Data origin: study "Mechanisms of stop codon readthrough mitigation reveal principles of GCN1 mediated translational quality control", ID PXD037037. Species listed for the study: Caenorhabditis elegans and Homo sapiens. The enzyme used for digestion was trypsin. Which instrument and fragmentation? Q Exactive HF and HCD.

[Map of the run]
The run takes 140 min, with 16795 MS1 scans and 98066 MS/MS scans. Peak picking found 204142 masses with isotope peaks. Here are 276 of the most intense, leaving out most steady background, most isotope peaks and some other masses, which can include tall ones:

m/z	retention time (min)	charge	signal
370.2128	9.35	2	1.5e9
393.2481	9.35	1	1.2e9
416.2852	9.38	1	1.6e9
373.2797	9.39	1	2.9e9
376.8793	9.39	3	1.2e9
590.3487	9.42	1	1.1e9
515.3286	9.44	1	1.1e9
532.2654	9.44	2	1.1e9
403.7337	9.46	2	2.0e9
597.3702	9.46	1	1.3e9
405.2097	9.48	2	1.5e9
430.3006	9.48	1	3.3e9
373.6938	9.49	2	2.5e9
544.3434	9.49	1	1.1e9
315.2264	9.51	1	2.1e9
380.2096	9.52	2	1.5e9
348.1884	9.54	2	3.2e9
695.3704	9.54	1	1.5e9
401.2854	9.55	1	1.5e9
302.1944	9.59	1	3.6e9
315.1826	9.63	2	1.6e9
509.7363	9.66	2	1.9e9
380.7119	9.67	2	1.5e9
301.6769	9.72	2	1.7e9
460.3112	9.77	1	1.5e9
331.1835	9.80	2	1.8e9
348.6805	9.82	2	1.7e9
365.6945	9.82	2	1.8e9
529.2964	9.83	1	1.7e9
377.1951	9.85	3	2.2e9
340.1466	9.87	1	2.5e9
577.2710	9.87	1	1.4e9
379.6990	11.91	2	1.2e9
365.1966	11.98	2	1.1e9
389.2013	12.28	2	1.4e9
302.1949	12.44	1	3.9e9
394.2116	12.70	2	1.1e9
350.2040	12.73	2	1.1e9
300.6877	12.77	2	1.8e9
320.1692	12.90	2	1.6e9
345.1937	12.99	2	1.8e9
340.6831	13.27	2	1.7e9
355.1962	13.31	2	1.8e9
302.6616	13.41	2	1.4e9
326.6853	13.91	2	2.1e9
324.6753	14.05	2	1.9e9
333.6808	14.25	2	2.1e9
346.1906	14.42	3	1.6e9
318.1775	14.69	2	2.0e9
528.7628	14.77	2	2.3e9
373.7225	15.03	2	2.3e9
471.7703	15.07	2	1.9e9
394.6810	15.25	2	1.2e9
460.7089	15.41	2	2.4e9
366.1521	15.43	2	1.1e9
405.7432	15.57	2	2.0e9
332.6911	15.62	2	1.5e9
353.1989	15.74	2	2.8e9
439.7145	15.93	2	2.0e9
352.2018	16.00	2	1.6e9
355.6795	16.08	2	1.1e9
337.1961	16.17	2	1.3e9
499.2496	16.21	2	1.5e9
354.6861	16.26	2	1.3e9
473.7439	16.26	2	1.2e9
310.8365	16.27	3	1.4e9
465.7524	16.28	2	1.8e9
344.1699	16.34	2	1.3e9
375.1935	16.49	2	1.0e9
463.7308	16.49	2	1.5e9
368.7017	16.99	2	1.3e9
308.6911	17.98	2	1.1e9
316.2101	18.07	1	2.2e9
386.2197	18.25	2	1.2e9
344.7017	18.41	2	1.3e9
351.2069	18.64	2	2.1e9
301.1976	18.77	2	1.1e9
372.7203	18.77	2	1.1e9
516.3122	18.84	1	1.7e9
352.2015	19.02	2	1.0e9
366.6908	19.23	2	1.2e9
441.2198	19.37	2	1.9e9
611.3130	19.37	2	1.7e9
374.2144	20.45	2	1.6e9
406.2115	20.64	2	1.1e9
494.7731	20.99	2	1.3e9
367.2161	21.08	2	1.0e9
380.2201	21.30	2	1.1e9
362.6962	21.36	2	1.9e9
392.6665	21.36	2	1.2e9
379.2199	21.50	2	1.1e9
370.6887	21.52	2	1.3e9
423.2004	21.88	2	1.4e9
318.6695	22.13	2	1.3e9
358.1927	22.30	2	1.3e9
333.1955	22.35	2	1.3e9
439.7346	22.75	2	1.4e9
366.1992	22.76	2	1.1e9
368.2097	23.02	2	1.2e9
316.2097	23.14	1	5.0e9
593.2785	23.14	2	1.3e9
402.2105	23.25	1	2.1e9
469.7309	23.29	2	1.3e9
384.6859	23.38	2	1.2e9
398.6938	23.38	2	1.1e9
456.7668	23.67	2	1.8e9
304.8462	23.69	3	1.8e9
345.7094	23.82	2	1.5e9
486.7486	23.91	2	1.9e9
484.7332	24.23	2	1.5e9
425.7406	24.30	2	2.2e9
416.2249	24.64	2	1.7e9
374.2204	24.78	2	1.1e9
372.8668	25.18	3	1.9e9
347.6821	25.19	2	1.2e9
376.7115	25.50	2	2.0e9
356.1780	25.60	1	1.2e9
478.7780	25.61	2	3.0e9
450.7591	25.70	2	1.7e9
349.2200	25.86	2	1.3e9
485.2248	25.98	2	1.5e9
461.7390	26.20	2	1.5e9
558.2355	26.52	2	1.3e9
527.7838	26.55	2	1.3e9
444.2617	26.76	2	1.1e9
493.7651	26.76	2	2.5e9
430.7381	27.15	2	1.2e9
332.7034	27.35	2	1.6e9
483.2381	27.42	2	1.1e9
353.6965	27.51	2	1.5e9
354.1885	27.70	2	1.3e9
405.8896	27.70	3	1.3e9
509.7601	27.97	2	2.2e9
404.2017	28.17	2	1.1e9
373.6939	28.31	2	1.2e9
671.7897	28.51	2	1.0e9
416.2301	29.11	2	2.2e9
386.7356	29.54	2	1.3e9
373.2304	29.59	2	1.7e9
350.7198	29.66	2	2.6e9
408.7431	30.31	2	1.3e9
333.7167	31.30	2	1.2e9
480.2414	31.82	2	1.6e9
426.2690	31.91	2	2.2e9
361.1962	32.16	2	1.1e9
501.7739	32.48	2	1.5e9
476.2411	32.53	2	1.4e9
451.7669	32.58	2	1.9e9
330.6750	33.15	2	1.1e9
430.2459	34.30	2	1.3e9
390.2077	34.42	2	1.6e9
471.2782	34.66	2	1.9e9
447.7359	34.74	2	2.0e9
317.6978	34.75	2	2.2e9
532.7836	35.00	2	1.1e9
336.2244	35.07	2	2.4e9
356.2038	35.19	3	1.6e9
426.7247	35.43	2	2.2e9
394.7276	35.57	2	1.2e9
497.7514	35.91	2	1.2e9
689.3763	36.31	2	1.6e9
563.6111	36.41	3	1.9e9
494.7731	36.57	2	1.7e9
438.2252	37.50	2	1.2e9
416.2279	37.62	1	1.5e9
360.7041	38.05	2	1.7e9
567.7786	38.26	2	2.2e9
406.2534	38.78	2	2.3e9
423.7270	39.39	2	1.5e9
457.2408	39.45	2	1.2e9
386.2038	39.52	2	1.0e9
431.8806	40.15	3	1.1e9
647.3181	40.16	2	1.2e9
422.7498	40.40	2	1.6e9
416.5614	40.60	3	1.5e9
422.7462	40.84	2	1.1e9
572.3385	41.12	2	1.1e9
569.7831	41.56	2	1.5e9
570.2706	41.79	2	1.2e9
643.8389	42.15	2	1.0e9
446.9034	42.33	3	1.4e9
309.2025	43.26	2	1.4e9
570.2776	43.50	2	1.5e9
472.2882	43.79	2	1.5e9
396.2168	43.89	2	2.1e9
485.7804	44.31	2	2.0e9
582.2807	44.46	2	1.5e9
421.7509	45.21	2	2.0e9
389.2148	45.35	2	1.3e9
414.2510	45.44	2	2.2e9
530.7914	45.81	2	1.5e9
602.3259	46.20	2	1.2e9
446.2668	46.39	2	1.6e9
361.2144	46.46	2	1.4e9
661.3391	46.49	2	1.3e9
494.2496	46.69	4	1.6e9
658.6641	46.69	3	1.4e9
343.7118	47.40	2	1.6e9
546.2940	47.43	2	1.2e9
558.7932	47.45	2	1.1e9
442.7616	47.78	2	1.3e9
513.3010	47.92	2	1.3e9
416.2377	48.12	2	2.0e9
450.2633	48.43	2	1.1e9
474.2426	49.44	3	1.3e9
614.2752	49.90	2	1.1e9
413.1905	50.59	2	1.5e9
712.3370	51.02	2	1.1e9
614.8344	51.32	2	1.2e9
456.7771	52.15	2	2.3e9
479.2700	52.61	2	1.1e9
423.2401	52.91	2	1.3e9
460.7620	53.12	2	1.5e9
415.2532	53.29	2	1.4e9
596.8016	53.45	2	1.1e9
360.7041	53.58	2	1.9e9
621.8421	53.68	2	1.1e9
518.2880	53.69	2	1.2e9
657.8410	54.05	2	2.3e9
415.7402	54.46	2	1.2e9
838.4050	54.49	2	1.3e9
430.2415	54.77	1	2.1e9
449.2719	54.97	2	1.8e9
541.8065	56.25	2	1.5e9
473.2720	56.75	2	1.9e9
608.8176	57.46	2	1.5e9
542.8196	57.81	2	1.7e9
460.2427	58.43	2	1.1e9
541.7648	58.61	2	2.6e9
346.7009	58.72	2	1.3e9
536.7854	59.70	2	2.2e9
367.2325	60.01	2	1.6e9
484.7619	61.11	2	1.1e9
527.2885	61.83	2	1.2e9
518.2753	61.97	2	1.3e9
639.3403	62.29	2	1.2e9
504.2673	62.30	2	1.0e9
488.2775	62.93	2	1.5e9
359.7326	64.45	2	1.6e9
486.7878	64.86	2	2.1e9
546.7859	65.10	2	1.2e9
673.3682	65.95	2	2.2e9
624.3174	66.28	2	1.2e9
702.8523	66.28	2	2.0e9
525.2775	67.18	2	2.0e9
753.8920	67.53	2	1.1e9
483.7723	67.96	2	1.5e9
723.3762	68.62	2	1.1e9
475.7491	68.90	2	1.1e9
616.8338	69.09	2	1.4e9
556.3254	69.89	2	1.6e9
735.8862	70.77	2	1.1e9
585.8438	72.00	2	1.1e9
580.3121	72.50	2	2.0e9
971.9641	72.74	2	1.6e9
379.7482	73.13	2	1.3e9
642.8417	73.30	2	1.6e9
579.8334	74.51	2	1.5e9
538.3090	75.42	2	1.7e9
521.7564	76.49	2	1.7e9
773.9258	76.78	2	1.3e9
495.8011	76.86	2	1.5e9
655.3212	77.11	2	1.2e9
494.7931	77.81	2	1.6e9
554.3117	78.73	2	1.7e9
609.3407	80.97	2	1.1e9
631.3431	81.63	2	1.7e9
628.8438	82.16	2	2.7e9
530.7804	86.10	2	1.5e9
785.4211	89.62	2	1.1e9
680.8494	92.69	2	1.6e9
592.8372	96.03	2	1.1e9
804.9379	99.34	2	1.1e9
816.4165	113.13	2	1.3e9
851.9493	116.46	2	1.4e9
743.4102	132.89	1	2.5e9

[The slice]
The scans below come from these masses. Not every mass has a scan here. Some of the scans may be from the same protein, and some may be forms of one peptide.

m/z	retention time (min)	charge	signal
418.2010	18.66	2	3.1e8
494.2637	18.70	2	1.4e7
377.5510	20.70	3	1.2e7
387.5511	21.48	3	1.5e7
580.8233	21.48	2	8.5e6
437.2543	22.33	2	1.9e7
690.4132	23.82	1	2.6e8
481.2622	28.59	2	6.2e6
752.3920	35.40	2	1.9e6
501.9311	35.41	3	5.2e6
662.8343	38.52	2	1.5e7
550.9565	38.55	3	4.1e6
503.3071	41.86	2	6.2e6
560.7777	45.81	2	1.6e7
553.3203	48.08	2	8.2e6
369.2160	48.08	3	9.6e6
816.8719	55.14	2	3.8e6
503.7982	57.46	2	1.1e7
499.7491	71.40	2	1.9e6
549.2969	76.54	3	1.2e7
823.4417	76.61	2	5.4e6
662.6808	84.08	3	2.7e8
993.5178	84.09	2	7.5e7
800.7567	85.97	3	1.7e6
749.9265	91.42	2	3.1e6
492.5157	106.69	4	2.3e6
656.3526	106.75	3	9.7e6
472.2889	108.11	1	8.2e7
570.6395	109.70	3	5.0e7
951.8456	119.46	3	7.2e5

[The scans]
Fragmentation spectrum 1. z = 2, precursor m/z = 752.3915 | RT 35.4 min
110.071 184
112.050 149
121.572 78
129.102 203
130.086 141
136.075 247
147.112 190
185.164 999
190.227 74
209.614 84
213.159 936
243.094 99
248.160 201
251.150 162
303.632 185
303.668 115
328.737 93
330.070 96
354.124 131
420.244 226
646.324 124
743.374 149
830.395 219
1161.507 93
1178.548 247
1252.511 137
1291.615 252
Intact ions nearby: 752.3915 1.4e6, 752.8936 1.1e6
Putative IDs: {"IVIGYQSHADTATK": 0.99}
Protein: Eukaryotic translation initiation factor 4E (EIF4E, P06730, Homo sapiens)
Peaks accounted for:
147.112,y1
248.160,y2
420.244,y4
743.374,y7
830.395,y8
1178.548,y11
1291.615,y12
646.324,y12^2
213.159,b2
129.102,y1-18
130.086,y1-17
1161.507,y11-17
185.164,a2
110.071,H immonium
136.075,Y immonium

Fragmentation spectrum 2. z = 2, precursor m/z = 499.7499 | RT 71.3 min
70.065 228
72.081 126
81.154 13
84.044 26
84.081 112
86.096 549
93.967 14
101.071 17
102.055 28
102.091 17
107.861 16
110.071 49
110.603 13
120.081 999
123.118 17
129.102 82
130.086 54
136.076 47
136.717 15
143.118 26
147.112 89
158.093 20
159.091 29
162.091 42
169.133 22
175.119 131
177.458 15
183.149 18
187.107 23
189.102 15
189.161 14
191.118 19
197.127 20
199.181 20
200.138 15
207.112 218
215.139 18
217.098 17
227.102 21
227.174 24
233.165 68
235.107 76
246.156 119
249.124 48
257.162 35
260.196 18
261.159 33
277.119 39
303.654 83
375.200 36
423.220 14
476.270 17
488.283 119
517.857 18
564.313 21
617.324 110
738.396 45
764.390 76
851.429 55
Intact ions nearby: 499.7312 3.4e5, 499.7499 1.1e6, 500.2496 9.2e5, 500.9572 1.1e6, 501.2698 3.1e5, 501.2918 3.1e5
Putative IDs: {"FSFEIEAR": 0.99}
Protein: Trophinin (TRO, Q12816, Homo sapiens)
Peaks accounted for:
175.119,y1
246.156,y2
375.200,y3
488.283,y4
617.324,y5
764.390,y6
851.429,y7
235.107,b2
158.093,y1-17
217.098,b2-18
207.112,a2
249.124,int(FE-28)
277.119,int(FE)
84.044,E-18 immonium
86.096,L/I immonium
102.055,E immonium
120.081,F immonium

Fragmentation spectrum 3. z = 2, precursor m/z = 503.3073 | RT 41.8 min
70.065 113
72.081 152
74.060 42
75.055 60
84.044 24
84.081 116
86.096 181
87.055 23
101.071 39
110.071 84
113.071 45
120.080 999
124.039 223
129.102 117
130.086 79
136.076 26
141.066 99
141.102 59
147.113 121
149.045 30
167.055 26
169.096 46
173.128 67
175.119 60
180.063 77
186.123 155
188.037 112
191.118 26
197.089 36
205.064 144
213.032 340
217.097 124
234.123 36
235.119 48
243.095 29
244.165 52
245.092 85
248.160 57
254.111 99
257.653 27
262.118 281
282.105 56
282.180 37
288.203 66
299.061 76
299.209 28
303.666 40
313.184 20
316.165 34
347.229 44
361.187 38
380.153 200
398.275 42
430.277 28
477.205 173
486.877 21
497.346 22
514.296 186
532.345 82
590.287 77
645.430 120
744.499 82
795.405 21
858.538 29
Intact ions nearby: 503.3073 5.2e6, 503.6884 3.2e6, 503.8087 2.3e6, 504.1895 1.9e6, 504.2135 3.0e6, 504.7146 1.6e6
Putative IDs: {"FNVLK[Carbamidomethyl]VTK": 0.90}
Protein: Small ribosomal subunit protein uS17 (RPS11, P62280, Homo sapiens)
Peaks accounted for:
147.113,y1
248.160,y2
347.229,y3
532.345,y4
645.430,y5
744.499,y6
858.538,y7
262.118,b2
361.187,b3
129.102,y1-18
130.086,y1-17
245.092,b2-17
234.123,a2
398.275,int(VLK[Carbamidomethyl])
497.346,int(VLK[Carbamidomethyl]V)
72.081,V immonium
74.060,T immonium
84.081,K-17 immonium
86.096,L/I immonium
87.055,N immonium
120.080,F immonium

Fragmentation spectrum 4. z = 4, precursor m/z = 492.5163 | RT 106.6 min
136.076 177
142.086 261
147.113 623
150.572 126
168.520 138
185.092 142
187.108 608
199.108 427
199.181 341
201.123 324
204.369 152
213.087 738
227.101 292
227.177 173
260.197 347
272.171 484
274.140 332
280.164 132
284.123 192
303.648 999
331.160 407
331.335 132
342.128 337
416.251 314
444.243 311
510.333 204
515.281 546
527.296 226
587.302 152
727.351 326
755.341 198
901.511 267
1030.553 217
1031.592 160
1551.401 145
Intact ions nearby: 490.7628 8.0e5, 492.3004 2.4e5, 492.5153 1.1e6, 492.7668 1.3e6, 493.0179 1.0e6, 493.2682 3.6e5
Putative IDs: {"SK[Carboxymethyl]GLAPDLPEDLYHLIK": 0.75}
Protein: Small ribosomal subunit protein uS15 (RPS13, P62277, Homo sapiens), if the peptide is right
Peaks accounted for:
147.113,y1
260.197,y2
510.333,y4
901.511,y7
1030.553,y8
274.140,b2
331.160,b3
444.243,b4
515.281,b5
416.251,a4
284.123,int(APD)
342.128,int(PED)
527.296,int(LYHL)
136.076,Y immonium

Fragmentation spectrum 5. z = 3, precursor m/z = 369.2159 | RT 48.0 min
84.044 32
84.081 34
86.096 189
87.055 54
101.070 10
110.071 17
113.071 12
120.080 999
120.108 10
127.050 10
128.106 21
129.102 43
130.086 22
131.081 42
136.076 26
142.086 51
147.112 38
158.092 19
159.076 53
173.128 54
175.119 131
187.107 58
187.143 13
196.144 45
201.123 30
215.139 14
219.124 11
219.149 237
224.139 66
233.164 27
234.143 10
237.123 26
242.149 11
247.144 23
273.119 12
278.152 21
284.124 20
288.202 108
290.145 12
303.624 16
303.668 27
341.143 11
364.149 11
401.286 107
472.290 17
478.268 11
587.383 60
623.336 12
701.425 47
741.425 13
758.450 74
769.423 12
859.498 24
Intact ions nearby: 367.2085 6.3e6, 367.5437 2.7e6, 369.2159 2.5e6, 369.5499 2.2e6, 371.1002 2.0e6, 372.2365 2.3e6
Putative IDs: {"FVTGNK[Carboxymethyl]ILR": 0.75}
Protein: Small ribosomal subunit protein uS15 (RPS13, P62277, Homo sapiens), if the peptide is right
Peaks accounted for:
175.119,y1
288.202,y2
401.286,y3
587.383,y4
701.425,y5
758.450,y6
859.498,y7
247.144,b2
158.092,y1-17
741.425,y6-17
219.149,a2
131.081,int(TG-28)
159.076,int(TG)
173.128,int(VT-28)
201.123,int(VT)
273.119,int(TGN)
86.096,L/I immonium
87.055,N immonium
120.080,F immonium

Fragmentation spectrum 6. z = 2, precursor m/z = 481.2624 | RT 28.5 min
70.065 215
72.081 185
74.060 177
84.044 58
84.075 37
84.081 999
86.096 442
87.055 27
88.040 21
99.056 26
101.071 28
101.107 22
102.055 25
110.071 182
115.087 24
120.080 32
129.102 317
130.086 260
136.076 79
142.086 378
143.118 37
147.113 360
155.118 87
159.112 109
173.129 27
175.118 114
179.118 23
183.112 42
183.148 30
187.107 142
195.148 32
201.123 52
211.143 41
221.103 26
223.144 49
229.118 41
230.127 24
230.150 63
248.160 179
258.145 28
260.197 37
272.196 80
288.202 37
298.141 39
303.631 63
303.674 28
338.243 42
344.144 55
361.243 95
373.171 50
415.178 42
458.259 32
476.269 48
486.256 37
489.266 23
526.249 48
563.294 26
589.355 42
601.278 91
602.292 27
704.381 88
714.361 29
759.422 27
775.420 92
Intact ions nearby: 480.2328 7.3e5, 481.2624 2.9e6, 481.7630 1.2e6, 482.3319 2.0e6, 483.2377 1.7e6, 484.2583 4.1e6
Putative IDs: {"KEVEDLTK": 0.50, "EDKLDLTK": 0.45}
More than one peptide fits the precursor and some of the fragments.
Protein: Pericentrin (PCNT, O95613, Homo sapiens), if the peptide is right
Fragments explained for the first candidate:
147.113,y1
248.160,y2
361.243,y3
476.269,y4
704.381,y6
258.145,b2
486.256,b4
601.278,b5
714.361,b6
129.102,y1-18
130.086,y1-17
458.259,y4-18
230.127,y4-17^2
101.107,a1
230.150,a2
344.144,int(VED)
72.081,V immonium
74.060,T immonium
84.044,E-18 immonium
84.081,K-17 immonium
86.096,L/I immonium
88.040,D immonium
102.055,E immonium

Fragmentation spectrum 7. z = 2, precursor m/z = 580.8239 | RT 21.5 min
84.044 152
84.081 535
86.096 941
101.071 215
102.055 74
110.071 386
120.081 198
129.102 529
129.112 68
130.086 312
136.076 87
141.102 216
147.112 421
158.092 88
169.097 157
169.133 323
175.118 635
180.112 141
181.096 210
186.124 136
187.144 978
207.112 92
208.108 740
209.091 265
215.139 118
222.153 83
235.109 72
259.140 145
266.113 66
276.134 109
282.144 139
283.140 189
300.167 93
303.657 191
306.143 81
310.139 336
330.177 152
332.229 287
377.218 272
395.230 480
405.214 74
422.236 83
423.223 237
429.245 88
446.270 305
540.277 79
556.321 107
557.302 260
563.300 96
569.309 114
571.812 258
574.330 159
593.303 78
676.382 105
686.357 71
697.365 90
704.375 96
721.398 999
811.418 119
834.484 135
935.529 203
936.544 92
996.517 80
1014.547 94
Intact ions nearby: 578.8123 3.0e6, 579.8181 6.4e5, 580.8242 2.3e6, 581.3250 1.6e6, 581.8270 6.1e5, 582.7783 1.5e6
Putative IDs: {"QPTIFQNK[Carbamidomethyl]K": 0.90}
Protein: Small ribosomal subunit protein uS17 (RPS11, P62280, Homo sapiens)
Peaks accounted for:
147.112,y1
332.229,y2
446.270,y3
574.330,y4
721.398,y5
834.484,y6
935.529,y7
129.102,y1-18
130.086,y1-17
429.245,y3-17
556.321,y4-18
557.302,y4-17
704.375,y5-17
208.108,b2-18
209.091,b2-17
310.139,b3-17
422.236,b4-18
423.223,b4-17
569.309,b5-18
697.365,b6-18
996.517,b8-18
101.071,a1
187.144,int(TI-28)
215.139,int(TI)
276.134,int(FQ)
300.167,int(NK[Carbamidomethyl])
84.044,Q-17 immonium
84.081,K-17 immonium
86.096,L/I immonium
120.081,F immonium

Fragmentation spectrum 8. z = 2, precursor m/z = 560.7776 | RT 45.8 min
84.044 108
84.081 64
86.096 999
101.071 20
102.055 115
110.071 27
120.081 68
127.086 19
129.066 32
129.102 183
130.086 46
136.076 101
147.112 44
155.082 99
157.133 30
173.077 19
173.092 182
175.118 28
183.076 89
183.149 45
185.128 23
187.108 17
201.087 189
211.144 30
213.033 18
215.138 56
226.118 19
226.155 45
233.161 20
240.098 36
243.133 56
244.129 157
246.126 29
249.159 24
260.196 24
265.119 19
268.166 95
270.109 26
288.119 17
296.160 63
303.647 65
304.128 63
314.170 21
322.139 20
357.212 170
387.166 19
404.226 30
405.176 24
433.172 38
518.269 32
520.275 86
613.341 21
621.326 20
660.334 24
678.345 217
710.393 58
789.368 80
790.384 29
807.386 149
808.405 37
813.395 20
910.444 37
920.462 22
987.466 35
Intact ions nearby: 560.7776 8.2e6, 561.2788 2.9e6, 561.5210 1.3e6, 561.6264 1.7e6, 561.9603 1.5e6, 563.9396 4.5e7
Putative IDs: {"EAIEGTYID[Dehydrated]K": 0.90}
Protein: Small ribosomal subunit protein uS17 (RPS11, P62280, Homo sapiens)
Peaks accounted for:
147.112,y1
244.129,y2
357.212,y3
520.275,y4
621.326,y5
678.345,y6
807.386,y7
920.462,y8
201.087,b2
314.170,b3
129.102,y1-18
130.086,y1-17
226.118,y2-18
660.334,y6-18
789.368,y7-18
183.076,b2-18
296.160,b3-18
102.055,a1
173.092,a2
157.133,int(AI-28)
185.128,int(AI)
215.138,int(IE-28)
243.133,int(IE)
265.119,int(TY)
270.109,int(EGT-18)
288.119,int(EGT)
304.128,int(GTY-18)
322.139,int(GTY)
84.044,E-18 immonium
84.081,K-17 immonium
86.096,L/I immonium
136.076,Y immonium

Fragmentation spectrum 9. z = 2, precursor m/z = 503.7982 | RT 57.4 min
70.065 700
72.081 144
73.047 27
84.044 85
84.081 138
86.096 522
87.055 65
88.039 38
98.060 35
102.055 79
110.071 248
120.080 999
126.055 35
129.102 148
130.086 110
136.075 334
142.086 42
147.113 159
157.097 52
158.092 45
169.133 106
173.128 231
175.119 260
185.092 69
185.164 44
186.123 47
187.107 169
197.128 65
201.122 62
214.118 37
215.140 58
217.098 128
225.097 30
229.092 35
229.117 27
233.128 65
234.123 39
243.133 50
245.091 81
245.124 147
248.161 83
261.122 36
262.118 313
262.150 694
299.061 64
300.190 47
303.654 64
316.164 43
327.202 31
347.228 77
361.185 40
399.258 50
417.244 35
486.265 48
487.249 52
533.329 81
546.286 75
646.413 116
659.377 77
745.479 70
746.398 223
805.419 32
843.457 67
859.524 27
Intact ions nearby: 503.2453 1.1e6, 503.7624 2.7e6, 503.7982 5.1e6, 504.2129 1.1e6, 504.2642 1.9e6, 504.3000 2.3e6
Relative to scan 3, this peptide measures about 0.98 Da heavier. The peaks in common include that scan's b2, b3, y1, y2 and y3. Moved by the same mass: scan 3's y4 to 533.329, y5 to 646.413, y6 to 745.479, y7 to 859.524.
Putative IDs: {"FNVLK[Carboxymethyl]VTK": 0.75}
Protein: Small ribosomal subunit protein uS17 (RPS11, P62280, Homo sapiens), if the peptide is right
Peaks accounted for:
147.113,y1
248.161,y2
347.228,y3
533.329,y4
646.413,y5
745.479,y6
859.524,y7
262.118,b2
361.185,b3
129.102,y1-18
130.086,y1-17
245.091,b2-17
843.457,b7-17
234.123,a2
327.202,int(NVL)
399.258,int(VLK[Carboxymethyl])
72.081,V immonium
84.081,K-17 immonium
86.096,L/I immonium
87.055,N immonium
120.080,F immonium

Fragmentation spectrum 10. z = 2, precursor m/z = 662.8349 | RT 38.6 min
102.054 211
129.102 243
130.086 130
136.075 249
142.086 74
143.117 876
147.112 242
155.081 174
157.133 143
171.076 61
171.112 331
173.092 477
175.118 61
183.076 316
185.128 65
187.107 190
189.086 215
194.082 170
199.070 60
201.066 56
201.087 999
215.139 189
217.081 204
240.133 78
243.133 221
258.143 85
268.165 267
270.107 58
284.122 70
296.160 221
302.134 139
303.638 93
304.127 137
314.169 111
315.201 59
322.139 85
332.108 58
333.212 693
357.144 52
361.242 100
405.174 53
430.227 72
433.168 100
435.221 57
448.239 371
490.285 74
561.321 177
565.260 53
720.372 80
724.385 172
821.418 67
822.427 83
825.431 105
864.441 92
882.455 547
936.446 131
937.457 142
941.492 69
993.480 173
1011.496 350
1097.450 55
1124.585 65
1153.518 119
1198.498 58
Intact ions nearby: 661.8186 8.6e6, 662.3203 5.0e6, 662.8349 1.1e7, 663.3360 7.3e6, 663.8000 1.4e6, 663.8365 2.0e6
Relative to scan 8, the neutral mass is about 204.11 Da heavier. Recurring here: scan 8's b2, b3 and y1. Shifted by that mass: scan 8's y2 to 448.239 (y3 here), y3 to 561.321 (y4 here), y4 to 724.385 (y5 here), y5 to 825.431 (y6 here), y6 to 882.455 (y7 here).
Putative IDs: {"EAIEGTYIDK[Carboxymethyl]K": 0.75}
Protein: Small ribosomal subunit protein uS17 (RPS11, P62280, Homo sapiens), if the peptide is right
Peaks accounted for:
147.112,y1
333.212,y2
448.239,y3
561.321,y4
724.385,y5
825.431,y6
882.455,y7
1011.496,y8
1124.585,y9
201.087,b2
314.169,b3
129.102,y1-18
130.086,y1-17
315.201,y2-18
430.227,y3-18
864.441,y7-18
993.480,y8-18
183.076,b2-18
296.160,b3-18
102.054,a1
173.092,a2
157.133,int(AI-28)
185.128,int(AI)
215.139,int(IE-28)
243.133,int(IE)
302.134,int(DK[Carboxymethyl])
304.127,int(GTY-18)
322.139,int(GTY)
435.221,int(GTYI)
136.075,Y immonium

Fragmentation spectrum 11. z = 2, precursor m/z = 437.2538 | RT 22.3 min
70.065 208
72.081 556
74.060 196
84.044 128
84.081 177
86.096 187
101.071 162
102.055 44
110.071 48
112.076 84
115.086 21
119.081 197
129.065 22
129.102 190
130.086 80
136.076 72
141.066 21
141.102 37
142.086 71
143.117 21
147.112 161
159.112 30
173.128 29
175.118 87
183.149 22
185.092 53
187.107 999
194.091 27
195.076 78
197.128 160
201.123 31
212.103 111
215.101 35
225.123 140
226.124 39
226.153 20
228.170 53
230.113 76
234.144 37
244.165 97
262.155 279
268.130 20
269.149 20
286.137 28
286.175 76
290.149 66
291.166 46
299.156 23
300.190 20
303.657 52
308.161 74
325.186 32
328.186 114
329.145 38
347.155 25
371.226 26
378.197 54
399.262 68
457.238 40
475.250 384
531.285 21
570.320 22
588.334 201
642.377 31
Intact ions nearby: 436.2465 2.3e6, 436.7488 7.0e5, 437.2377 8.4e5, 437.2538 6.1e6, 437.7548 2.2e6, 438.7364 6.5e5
Putative IDs: {"VSVSEPKK": 0.80}
Protein: Sphingomyelin phosphodiesterase 1 (asm-1, Q10916, Caenorhabditis elegans), if the peptide is right
Peaks accounted for:
147.112,y1
588.334,y5
187.107,b2
286.175,b3
129.102,y1-18
130.086,y1-17
570.320,y5-18
159.112,a2
70.065,P immonium
72.081,V immonium
84.044,E-18 immonium
84.081,K-17 immonium
102.055,E immonium

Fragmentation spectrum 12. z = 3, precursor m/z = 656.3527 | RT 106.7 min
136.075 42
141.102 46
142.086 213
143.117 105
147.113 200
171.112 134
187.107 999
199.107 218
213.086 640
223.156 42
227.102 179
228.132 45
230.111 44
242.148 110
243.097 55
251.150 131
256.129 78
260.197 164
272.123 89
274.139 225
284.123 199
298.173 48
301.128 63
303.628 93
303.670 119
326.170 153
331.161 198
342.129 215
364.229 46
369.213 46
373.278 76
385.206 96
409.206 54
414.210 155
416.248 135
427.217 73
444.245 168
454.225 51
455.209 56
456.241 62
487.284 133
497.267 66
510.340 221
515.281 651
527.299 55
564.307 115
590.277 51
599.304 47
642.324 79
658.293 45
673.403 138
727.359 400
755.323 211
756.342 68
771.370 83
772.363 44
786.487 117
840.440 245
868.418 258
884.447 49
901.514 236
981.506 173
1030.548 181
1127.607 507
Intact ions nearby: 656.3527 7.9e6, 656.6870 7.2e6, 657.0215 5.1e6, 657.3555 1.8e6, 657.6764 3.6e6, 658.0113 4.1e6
Putative IDs: {"SK[Carboxymethyl]GLAPDLPEDLYHLIK": 0.75}
Protein: Small ribosomal subunit protein uS15 (RPS13, P62277, Homo sapiens), if the peptide is right
Peaks accounted for:
147.113,y1
260.197,y2
373.278,y3
510.340,y4
673.403,y5
786.487,y6
901.514,y7
1030.548,y8
1127.607,y9
564.307,y9^2
274.139,b2
331.161,b3
444.245,b4
515.281,b5
727.359,b7
840.440,b8
256.129,b2-18
427.217,b4-17
497.267,b5-18
416.248,a4
487.284,a5
143.117,int(GL-28)
171.112,int(GL)
199.107,int(PE-28)
213.086,int(PD)
223.156,int(HL-28)
227.102,int(PE)
242.148,int(GLA)
251.150,int(HL)
284.123,int(APD)
301.128,int(YH)
326.170,int(PDL)
342.129,int(PED)
414.210,int(LYH)
527.299,int(LYHL)
136.075,Y immonium

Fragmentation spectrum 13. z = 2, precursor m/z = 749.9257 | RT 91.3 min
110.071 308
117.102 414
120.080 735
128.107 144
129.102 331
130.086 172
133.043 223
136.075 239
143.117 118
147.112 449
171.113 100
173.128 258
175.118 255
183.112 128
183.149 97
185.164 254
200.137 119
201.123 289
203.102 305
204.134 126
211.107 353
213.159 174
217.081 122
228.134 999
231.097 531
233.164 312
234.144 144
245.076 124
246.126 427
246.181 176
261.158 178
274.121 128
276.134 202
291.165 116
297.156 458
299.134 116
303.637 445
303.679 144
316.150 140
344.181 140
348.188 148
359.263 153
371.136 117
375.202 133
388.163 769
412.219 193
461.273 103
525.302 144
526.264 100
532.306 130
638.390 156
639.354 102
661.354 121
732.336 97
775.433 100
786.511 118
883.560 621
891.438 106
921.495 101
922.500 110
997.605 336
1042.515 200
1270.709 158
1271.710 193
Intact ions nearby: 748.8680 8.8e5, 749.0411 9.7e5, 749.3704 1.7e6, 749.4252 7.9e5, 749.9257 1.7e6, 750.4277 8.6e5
Putative IDs: {"VQC[Carbamidomethyl]INPSNLLLVK with an M+1 precursor": 0.99}
Protein: Paraneoplastic antigen Ma3 (PNMA3, Q9UL41, Homo sapiens)
Peaks accounted for:
147.112,y1
246.181,y2
359.263,y3
786.511,y7
883.560,y8
997.605,y9
1270.709,y11
228.134,b2
388.163,b3
129.102,y1-18
130.086,y1-17
211.107,b2-17
371.136,b3-17
200.137,a2
299.134,int(NPS)
412.219,int(INPS)
525.302,int(PSNLL)
638.390,int(PSNLLL)
133.043,C(cam) immonium
1271.710,y11 iso1

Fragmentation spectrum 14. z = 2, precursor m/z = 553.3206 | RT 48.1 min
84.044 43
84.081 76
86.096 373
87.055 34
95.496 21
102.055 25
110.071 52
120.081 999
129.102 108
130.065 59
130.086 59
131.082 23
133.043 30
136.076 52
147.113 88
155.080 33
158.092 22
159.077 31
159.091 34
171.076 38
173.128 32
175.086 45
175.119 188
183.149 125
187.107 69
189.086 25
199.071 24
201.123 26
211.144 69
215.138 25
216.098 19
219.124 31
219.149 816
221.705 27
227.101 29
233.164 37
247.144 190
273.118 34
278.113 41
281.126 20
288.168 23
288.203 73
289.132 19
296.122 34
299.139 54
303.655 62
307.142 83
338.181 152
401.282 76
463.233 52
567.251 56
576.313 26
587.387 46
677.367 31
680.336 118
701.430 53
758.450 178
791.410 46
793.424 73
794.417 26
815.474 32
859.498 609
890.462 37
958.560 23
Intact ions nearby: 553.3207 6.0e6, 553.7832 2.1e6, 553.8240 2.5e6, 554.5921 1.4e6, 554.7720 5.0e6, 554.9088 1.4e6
Putative IDs: {"FVTGNK[Carboxymethyl]ILR": 0.75}
Protein: Small ribosomal subunit protein uS15 (RPS13, P62277, Homo sapiens), if the peptide is right
Peaks accounted for:
175.119,y1
288.203,y2
401.282,y3
587.387,y4
701.430,y5
758.450,y6
859.498,y7
958.560,y8
247.144,b2
158.092,y1-17
219.149,a2
131.082,int(TG-28)
159.077,int(TG)
173.128,int(VT-28)
201.123,int(VT)
273.118,int(TGN)
86.096,L/I immonium
87.055,N immonium
120.081,F immonium

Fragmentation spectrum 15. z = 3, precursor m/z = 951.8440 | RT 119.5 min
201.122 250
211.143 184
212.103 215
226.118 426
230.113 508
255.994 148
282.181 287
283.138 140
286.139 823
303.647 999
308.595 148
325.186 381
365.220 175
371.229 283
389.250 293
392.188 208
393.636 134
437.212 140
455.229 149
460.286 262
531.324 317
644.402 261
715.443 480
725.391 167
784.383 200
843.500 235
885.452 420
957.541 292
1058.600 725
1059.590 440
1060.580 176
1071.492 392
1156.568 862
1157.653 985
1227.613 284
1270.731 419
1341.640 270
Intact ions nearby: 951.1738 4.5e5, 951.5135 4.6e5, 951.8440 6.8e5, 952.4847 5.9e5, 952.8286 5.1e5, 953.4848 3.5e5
Putative IDs: {"GPNSVSEISEAPLATQIVTNQALAATLR with an M+2 precursor": 0.90}
Protein: Trophinin (TRO, Q12816, Homo sapiens)
Peaks accounted for:
389.250,y3
460.286,y4
531.324,y5
644.402,y6
715.443,y7
843.500,y8
957.541,y9
1058.600,y10
1157.653,y11
1270.731,y12
455.229,b5
784.383,b8
1071.492,b11
437.212,b5-18
282.181,int(APL)

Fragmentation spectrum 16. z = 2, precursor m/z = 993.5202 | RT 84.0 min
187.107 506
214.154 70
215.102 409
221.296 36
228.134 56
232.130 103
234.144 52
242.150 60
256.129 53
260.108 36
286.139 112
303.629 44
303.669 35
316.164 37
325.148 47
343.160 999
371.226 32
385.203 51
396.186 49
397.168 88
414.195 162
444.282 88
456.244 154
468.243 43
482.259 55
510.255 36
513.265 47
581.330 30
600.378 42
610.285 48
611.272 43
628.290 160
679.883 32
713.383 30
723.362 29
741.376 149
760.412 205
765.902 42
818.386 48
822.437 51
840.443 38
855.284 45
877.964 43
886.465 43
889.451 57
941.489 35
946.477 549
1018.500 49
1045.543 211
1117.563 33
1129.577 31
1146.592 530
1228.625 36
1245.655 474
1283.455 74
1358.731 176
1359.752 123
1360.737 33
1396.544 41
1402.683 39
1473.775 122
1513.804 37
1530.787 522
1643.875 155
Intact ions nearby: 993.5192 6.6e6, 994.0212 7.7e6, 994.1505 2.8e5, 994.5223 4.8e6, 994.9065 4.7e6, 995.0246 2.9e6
Putative IDs: {"DVQIGDIVTVGEC[Carbamidomethyl]RPLSK": 0.99}
Protein: Small ribosomal subunit protein uS17 (RPS11, P62280, Homo sapiens)
Peaks accounted for:
234.144,y2
444.282,y4
600.378,y5
760.412,y6
889.451,y7
946.477,y8
1045.543,y9
1146.592,y10
1245.655,y11
1358.731,y12
679.883,y12^2
1473.775,y13
1530.787,y14
765.902,y14^2
1643.875,y15
822.437,y15^2
886.465,y16^2
215.102,b2
343.160,b3
456.244,b4
513.265,b5
628.290,b6
741.376,b7
840.443,b8
941.489,b9
1129.577,y10-17
1228.625,y11-17
877.964,y16-17^2
325.148,b3-18
610.285,b6-18
611.272,b6-17
723.362,b7-18
187.107,a2
713.383,a7
214.154,int(QI-28)
228.134,int(VQ)
242.150,int(QI)
286.139,int(IGD)
414.195,int(QIGD)

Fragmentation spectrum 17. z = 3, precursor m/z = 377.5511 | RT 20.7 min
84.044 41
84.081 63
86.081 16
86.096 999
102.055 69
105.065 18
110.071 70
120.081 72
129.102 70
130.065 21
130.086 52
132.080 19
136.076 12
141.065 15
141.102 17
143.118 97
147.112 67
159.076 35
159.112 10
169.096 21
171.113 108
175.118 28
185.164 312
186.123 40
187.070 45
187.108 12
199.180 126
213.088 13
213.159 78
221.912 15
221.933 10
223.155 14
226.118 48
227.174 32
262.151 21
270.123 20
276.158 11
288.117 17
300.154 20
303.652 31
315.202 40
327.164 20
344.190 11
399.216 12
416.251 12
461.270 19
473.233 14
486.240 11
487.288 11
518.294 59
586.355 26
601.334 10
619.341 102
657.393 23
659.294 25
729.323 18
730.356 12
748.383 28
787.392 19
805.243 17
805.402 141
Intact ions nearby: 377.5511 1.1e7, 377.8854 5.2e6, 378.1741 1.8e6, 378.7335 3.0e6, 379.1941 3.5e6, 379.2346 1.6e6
Putative IDs: {"VLLGETGK[Carbamidomethyl]EK": 0.75}
Protein: Small ribosomal subunit protein uS17 (RPS11, P62280, Homo sapiens), if the peptide is right
Peaks accounted for:
147.112,y1
276.158,y2
461.270,y3
518.294,y4
619.341,y5
748.383,y6
805.402,y7
213.159,b2
129.102,y1-18
130.086,y1-17
601.334,y5-18
787.392,y7-18
185.164,a2
141.065,int(TG-18)
143.118,int(LG-28)
159.076,int(TG)
171.113,int(LG)
187.070,int(GE)
199.180,int(LL-28)
227.174,int(LL)
288.117,int(GET)
300.154,int(LGE)
344.190,int(TGK[Carbamidomethyl])
473.233,int(ETGK[Carbamidomethyl])
84.044,E-18 immonium
84.081,K-17 immonium
86.096,L/I immonium
102.055,E immonium

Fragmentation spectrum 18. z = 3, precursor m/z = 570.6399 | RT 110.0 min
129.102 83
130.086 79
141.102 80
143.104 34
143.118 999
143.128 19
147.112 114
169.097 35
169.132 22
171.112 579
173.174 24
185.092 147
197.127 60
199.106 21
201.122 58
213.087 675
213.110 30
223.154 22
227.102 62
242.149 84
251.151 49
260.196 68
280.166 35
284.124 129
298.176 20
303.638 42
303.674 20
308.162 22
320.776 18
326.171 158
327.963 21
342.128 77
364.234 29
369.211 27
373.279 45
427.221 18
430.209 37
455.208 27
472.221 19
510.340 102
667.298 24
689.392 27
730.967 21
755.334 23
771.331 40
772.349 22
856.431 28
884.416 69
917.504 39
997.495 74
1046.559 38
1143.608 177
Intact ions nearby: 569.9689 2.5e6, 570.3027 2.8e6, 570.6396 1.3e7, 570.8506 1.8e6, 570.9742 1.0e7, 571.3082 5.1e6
Putative IDs: {"GLAPDLPEDLYH[Oxidation]LIK": 0.40}
Protein: Small ribosomal subunit protein uS15 (RPS13, P62277, Homo sapiens), if the peptide is right
Peaks accounted for:
147.112,y1
260.196,y2
373.279,y3
689.392,y5
917.504,y7
1046.559,y8
1143.608,y9
171.112,b2
242.149,b3
129.102,y1-18
130.086,y1-17
143.118,a2
141.102,int(AP-28)
169.097,int(AP)
185.092,int(PD-28)
199.106,int(PE-28)
213.087,int(PD)
227.102,int(PE)
284.124,int(APD)
326.171,int(PDL)
342.128,int(PED)
430.209,int(LYH[Oxidation])
771.331,int(PEDLYH[Oxidation])

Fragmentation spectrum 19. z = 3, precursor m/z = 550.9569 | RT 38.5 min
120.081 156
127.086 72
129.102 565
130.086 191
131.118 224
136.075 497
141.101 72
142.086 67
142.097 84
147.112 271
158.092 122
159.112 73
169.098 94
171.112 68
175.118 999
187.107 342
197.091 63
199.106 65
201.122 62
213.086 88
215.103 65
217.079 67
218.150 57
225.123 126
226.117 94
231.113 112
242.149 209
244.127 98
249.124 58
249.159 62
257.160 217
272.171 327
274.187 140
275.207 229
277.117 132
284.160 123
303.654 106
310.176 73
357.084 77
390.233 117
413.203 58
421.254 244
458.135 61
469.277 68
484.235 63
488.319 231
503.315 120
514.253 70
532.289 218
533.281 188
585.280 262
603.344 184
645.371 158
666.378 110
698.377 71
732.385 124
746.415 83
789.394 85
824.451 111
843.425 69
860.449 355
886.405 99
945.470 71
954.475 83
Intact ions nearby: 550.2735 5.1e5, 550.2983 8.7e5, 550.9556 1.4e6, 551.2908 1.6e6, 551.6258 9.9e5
Putative IDs: {"TPK[Carboxymethyl]EAIEGTYIDKK": 0.70}
Protein: Small ribosomal subunit protein uS17 (RPS11, P62280, Homo sapiens), if the peptide is right
Peaks accounted for:
147.112,y1
275.207,y2
390.233,y3
503.315,y4
666.378,y5
824.451,y7
199.106,b2
514.253,b4
585.280,b5
698.377,b6
129.102,y1-18
130.086,y1-17
187.107,y3-17^2
484.235,b9-18^2
171.112,a2
413.203,int(PK[Carboxymethyl]E)
136.075,Y immonium

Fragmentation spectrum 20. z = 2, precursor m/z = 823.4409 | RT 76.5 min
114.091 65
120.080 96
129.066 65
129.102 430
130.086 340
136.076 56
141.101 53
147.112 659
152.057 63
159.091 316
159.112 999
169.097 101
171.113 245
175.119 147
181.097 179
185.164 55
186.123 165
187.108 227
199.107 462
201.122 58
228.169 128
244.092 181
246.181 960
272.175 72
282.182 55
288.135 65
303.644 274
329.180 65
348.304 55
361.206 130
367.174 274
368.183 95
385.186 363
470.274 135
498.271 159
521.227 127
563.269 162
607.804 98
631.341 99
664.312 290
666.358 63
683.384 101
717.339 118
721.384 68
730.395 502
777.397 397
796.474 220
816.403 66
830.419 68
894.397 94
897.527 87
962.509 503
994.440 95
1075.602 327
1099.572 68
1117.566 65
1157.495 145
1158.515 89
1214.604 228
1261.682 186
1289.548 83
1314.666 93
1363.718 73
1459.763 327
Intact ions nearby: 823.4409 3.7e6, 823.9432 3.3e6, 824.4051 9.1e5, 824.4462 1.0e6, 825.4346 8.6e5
Putative IDs: {"SVPTWLK[Carbamidomethyl]LTSDDVK": 0.90}
Protein: Small ribosomal subunit protein uS15 (RPS13, P62277, Homo sapiens)
Peaks accounted for:
147.112,y1
246.181,y2
361.206,y3
563.269,y5
664.312,y6
777.397,y7
962.509,y8
1075.602,y9
1261.682,y10
631.341,y10^2
1459.763,y12
730.395,y12^2
187.108,b2
129.102,y1-18
130.086,y1-17
228.169,y2-18
721.384,y12-18^2
169.097,b2-18
666.358,b6-18
159.112,a2
171.113,int(PT-28)
181.097,int(PT-18)
199.107,int(PT)
288.135,int(TW)
367.174,int(PTW-18)
385.186,int(PTW)
498.271,int(PTWL)
683.384,int(PTWLK[Carbamidomethyl])
796.474,int(PTWLK[Carbamidomethyl]L)
159.091,W immonium

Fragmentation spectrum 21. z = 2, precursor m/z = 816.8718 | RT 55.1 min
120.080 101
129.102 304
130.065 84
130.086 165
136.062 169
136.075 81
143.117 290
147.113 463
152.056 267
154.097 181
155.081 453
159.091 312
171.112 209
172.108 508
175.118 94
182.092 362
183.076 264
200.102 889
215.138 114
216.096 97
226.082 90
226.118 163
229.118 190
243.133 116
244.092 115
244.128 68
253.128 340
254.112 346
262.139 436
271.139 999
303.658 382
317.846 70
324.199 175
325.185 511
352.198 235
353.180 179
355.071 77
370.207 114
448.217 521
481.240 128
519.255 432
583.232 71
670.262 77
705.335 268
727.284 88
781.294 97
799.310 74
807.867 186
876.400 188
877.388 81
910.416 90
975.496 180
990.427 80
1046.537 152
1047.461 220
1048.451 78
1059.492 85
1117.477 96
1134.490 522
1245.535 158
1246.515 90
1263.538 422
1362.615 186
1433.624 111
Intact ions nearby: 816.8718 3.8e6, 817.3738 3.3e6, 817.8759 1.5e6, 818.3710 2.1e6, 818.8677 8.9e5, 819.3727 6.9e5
Putative IDs: {"QAAVESGNGNWAWDK": 0.99}
Protein: Paraneoplastic antigen Ma3 (PNMA3, Q9UL41, Homo sapiens)
Peaks accounted for:
147.113,y1
262.139,y2
448.217,y3
519.255,y4
705.335,y5
876.400,y7
1047.461,y9
1134.490,y10
1263.538,y11
1362.615,y12
200.102,b2
271.139,b3
370.207,b4
129.102,y1-18
130.086,y1-17
244.128,y2-18
1245.535,y11-18
1246.515,y11-17
182.092,b2-18
183.076,b2-17
253.128,b3-18
254.112,b3-17
352.198,b4-18
353.180,b4-17
481.240,b5-18
172.108,a2
807.867,precursor-18^2
143.117,int(AV-28)
171.112,int(AV)
229.118,int(VE)
159.091,W immonium

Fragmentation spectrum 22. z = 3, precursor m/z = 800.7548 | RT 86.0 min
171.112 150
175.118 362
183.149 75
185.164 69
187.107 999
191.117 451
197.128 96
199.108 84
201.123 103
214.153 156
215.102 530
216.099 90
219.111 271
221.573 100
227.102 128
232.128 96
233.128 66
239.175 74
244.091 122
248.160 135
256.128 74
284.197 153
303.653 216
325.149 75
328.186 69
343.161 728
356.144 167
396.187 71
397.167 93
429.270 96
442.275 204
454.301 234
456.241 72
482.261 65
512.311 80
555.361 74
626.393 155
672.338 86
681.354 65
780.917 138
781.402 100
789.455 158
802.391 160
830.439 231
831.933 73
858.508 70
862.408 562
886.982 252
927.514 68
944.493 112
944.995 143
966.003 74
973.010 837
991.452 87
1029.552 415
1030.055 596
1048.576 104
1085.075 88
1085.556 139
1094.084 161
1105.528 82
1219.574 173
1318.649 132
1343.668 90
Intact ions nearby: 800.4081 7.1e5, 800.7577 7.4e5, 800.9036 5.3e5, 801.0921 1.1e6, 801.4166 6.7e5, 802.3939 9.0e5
Putative IDs: {"DVQIGDIVTVGEC[Carbamidomethyl]RPLSK[Carboxymethyl]TVR": 0.35}
Protein: Small ribosomal subunit protein uS17 (RPS11, P62280, Homo sapiens), if the peptide is right
Peaks accounted for:
175.118,y1
858.508,y7
780.917,y13^2
830.439,y14^2
886.982,y15^2
944.493,y16^2
973.010,y17^2
1029.552,y18^2
215.102,b2
343.161,b3
456.241,b4
1343.668,y11-17
672.338,y11-17^2
1085.075,y19-17^2
325.149,b3-18
187.107,a2
171.112,int(IG)
201.123,int(VT)
328.186,int(DIV)
944.995,y16^2 iso1
1030.055,y18^2 iso1

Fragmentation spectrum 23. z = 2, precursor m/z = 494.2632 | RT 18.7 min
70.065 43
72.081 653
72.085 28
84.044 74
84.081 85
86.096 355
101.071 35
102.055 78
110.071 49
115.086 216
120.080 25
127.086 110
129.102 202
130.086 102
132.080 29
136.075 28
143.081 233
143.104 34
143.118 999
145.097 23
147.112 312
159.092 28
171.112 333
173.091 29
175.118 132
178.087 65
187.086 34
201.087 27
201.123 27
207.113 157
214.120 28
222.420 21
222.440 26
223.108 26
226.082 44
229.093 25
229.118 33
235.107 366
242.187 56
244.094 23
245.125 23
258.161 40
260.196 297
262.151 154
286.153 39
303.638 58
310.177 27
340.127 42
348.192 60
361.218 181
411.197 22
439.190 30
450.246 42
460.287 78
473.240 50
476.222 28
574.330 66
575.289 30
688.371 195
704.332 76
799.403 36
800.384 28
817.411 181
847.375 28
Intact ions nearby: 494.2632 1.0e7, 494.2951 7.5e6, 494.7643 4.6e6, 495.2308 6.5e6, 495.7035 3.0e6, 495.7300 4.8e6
Putative IDs: {"AVENNVVSR": 0.99}
Protein: Paraneoplastic antigen Ma3 (PNMA3, Q9UL41, Homo sapiens)
Peaks accounted for:
175.118,y1
262.151,y2
361.218,y3
460.287,y4
574.330,y5
688.371,y6
817.411,y7
171.112,b2
245.125,y2-17
799.403,y7-18
800.384,y7-17
143.118,a2
201.123,int(VE-28)
214.120,int(NV)
226.082,int(EN-18)
229.093,int(NN)
229.118,int(VE)
244.094,int(EN)
72.081,V immonium
84.044,E-18 immonium
102.055,E immonium

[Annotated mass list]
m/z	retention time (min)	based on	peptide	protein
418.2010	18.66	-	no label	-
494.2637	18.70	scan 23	AVENNVVSR	PNMA3
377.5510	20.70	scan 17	VLLGETGK[Carbamidomethyl]EK (uncertain)	RPS11, if the peptide is right
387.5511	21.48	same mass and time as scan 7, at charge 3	QPTIFQNK[Carbamidomethyl]K	RPS11
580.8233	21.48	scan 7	QPTIFQNK[Carbamidomethyl]K	RPS11
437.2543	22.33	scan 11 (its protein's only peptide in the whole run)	VSVSEPKK (uncertain)	asm-1, if the peptide is right (rests on one peptide)
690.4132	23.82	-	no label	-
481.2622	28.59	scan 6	KEVEDLTK (uncertain)	PCNT, if the peptide is right
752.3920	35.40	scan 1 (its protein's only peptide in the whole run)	IVIGYQSHADTATK	EIF4E (rests on one peptide)
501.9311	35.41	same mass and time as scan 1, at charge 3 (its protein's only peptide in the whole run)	IVIGYQSHADTATK	EIF4E (rests on one peptide)
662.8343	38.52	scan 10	EAIEGTYIDK[Carboxymethyl]K (uncertain)	RPS11, if the peptide is right
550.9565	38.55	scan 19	TPK[Carboxymethyl]EAIEGTYIDKK (uncertain)	RPS11, if the peptide is right
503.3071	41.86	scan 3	FNVLK[Carbamidomethyl]VTK	RPS11
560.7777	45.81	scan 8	EAIEGTYID[Dehydrated]K	RPS11
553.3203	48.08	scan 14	FVTGNK[Carboxymethyl]ILR (uncertain)	RPS13, if the peptide is right
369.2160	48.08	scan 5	FVTGNK[Carboxymethyl]ILR (uncertain)	RPS13, if the peptide is right
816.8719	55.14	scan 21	QAAVESGNGNWAWDK	PNMA3
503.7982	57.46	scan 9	FNVLK[Carboxymethyl]VTK (uncertain)	RPS11, if the peptide is right
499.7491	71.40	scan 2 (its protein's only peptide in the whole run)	FSFEIEAR	TRO (rests on one peptide)
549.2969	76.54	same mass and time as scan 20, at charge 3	SVPTWLK[Carbamidomethyl]LTSDDVK	RPS13
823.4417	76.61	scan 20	SVPTWLK[Carbamidomethyl]LTSDDVK	RPS13
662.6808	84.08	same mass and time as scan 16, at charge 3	DVQIGDIVTVGEC[Carbamidomethyl]RPLSK	RPS11
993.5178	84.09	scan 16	DVQIGDIVTVGEC[Carbamidomethyl]RPLSK	RPS11
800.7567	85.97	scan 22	DVQIGDIVTVGEC[Carbamidomethyl]RPLSK[Carboxymethyl]TVR (only a guess)	RPS11, if the peptide is right
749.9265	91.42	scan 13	VQC[Carbamidomethyl]INPSNLLLVK with an M+1 precursor	PNMA3
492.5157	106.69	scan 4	SK[Carboxymethyl]GLAPDLPEDLYHLIK (uncertain)	RPS13, if the peptide is right
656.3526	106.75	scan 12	SK[Carboxymethyl]GLAPDLPEDLYHLIK (uncertain)	RPS13, if the peptide is right
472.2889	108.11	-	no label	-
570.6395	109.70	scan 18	GLAPDLPEDLYH[Oxidation]LIK (only a guess)	RPS13, if the peptide is right
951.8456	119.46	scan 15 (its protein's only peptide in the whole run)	GPNSVSEISEAPLATQIVTNQALAATLR with an M+2 precursor	TRO (rests on one peptide)

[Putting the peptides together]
- Scans 2 and 15: 2 peptides of Trophinin (TRO, Q12816, Homo sapiens). These scans cover residues 309-336 and 703-710 of its 1431 residues.
- Scans 3, 7, 8 and 16: 4 peptides of Small ribosomal subunit protein uS17 (RPS11, P62280, Homo sapiens). These scans cover residues 13-21, 49-58, 119-136 and 140-147 of its 158 residues. Scans 9, 10, 17, 19 and 22 may belong here too.
- Scans 13, 21 and 23: 3 peptides of Paraneoplastic antigen Ma3 (PNMA3, Q9UL41, Homo sapiens). These scans cover residues 278-286, 425-437 and 441-455 of its 463 residues.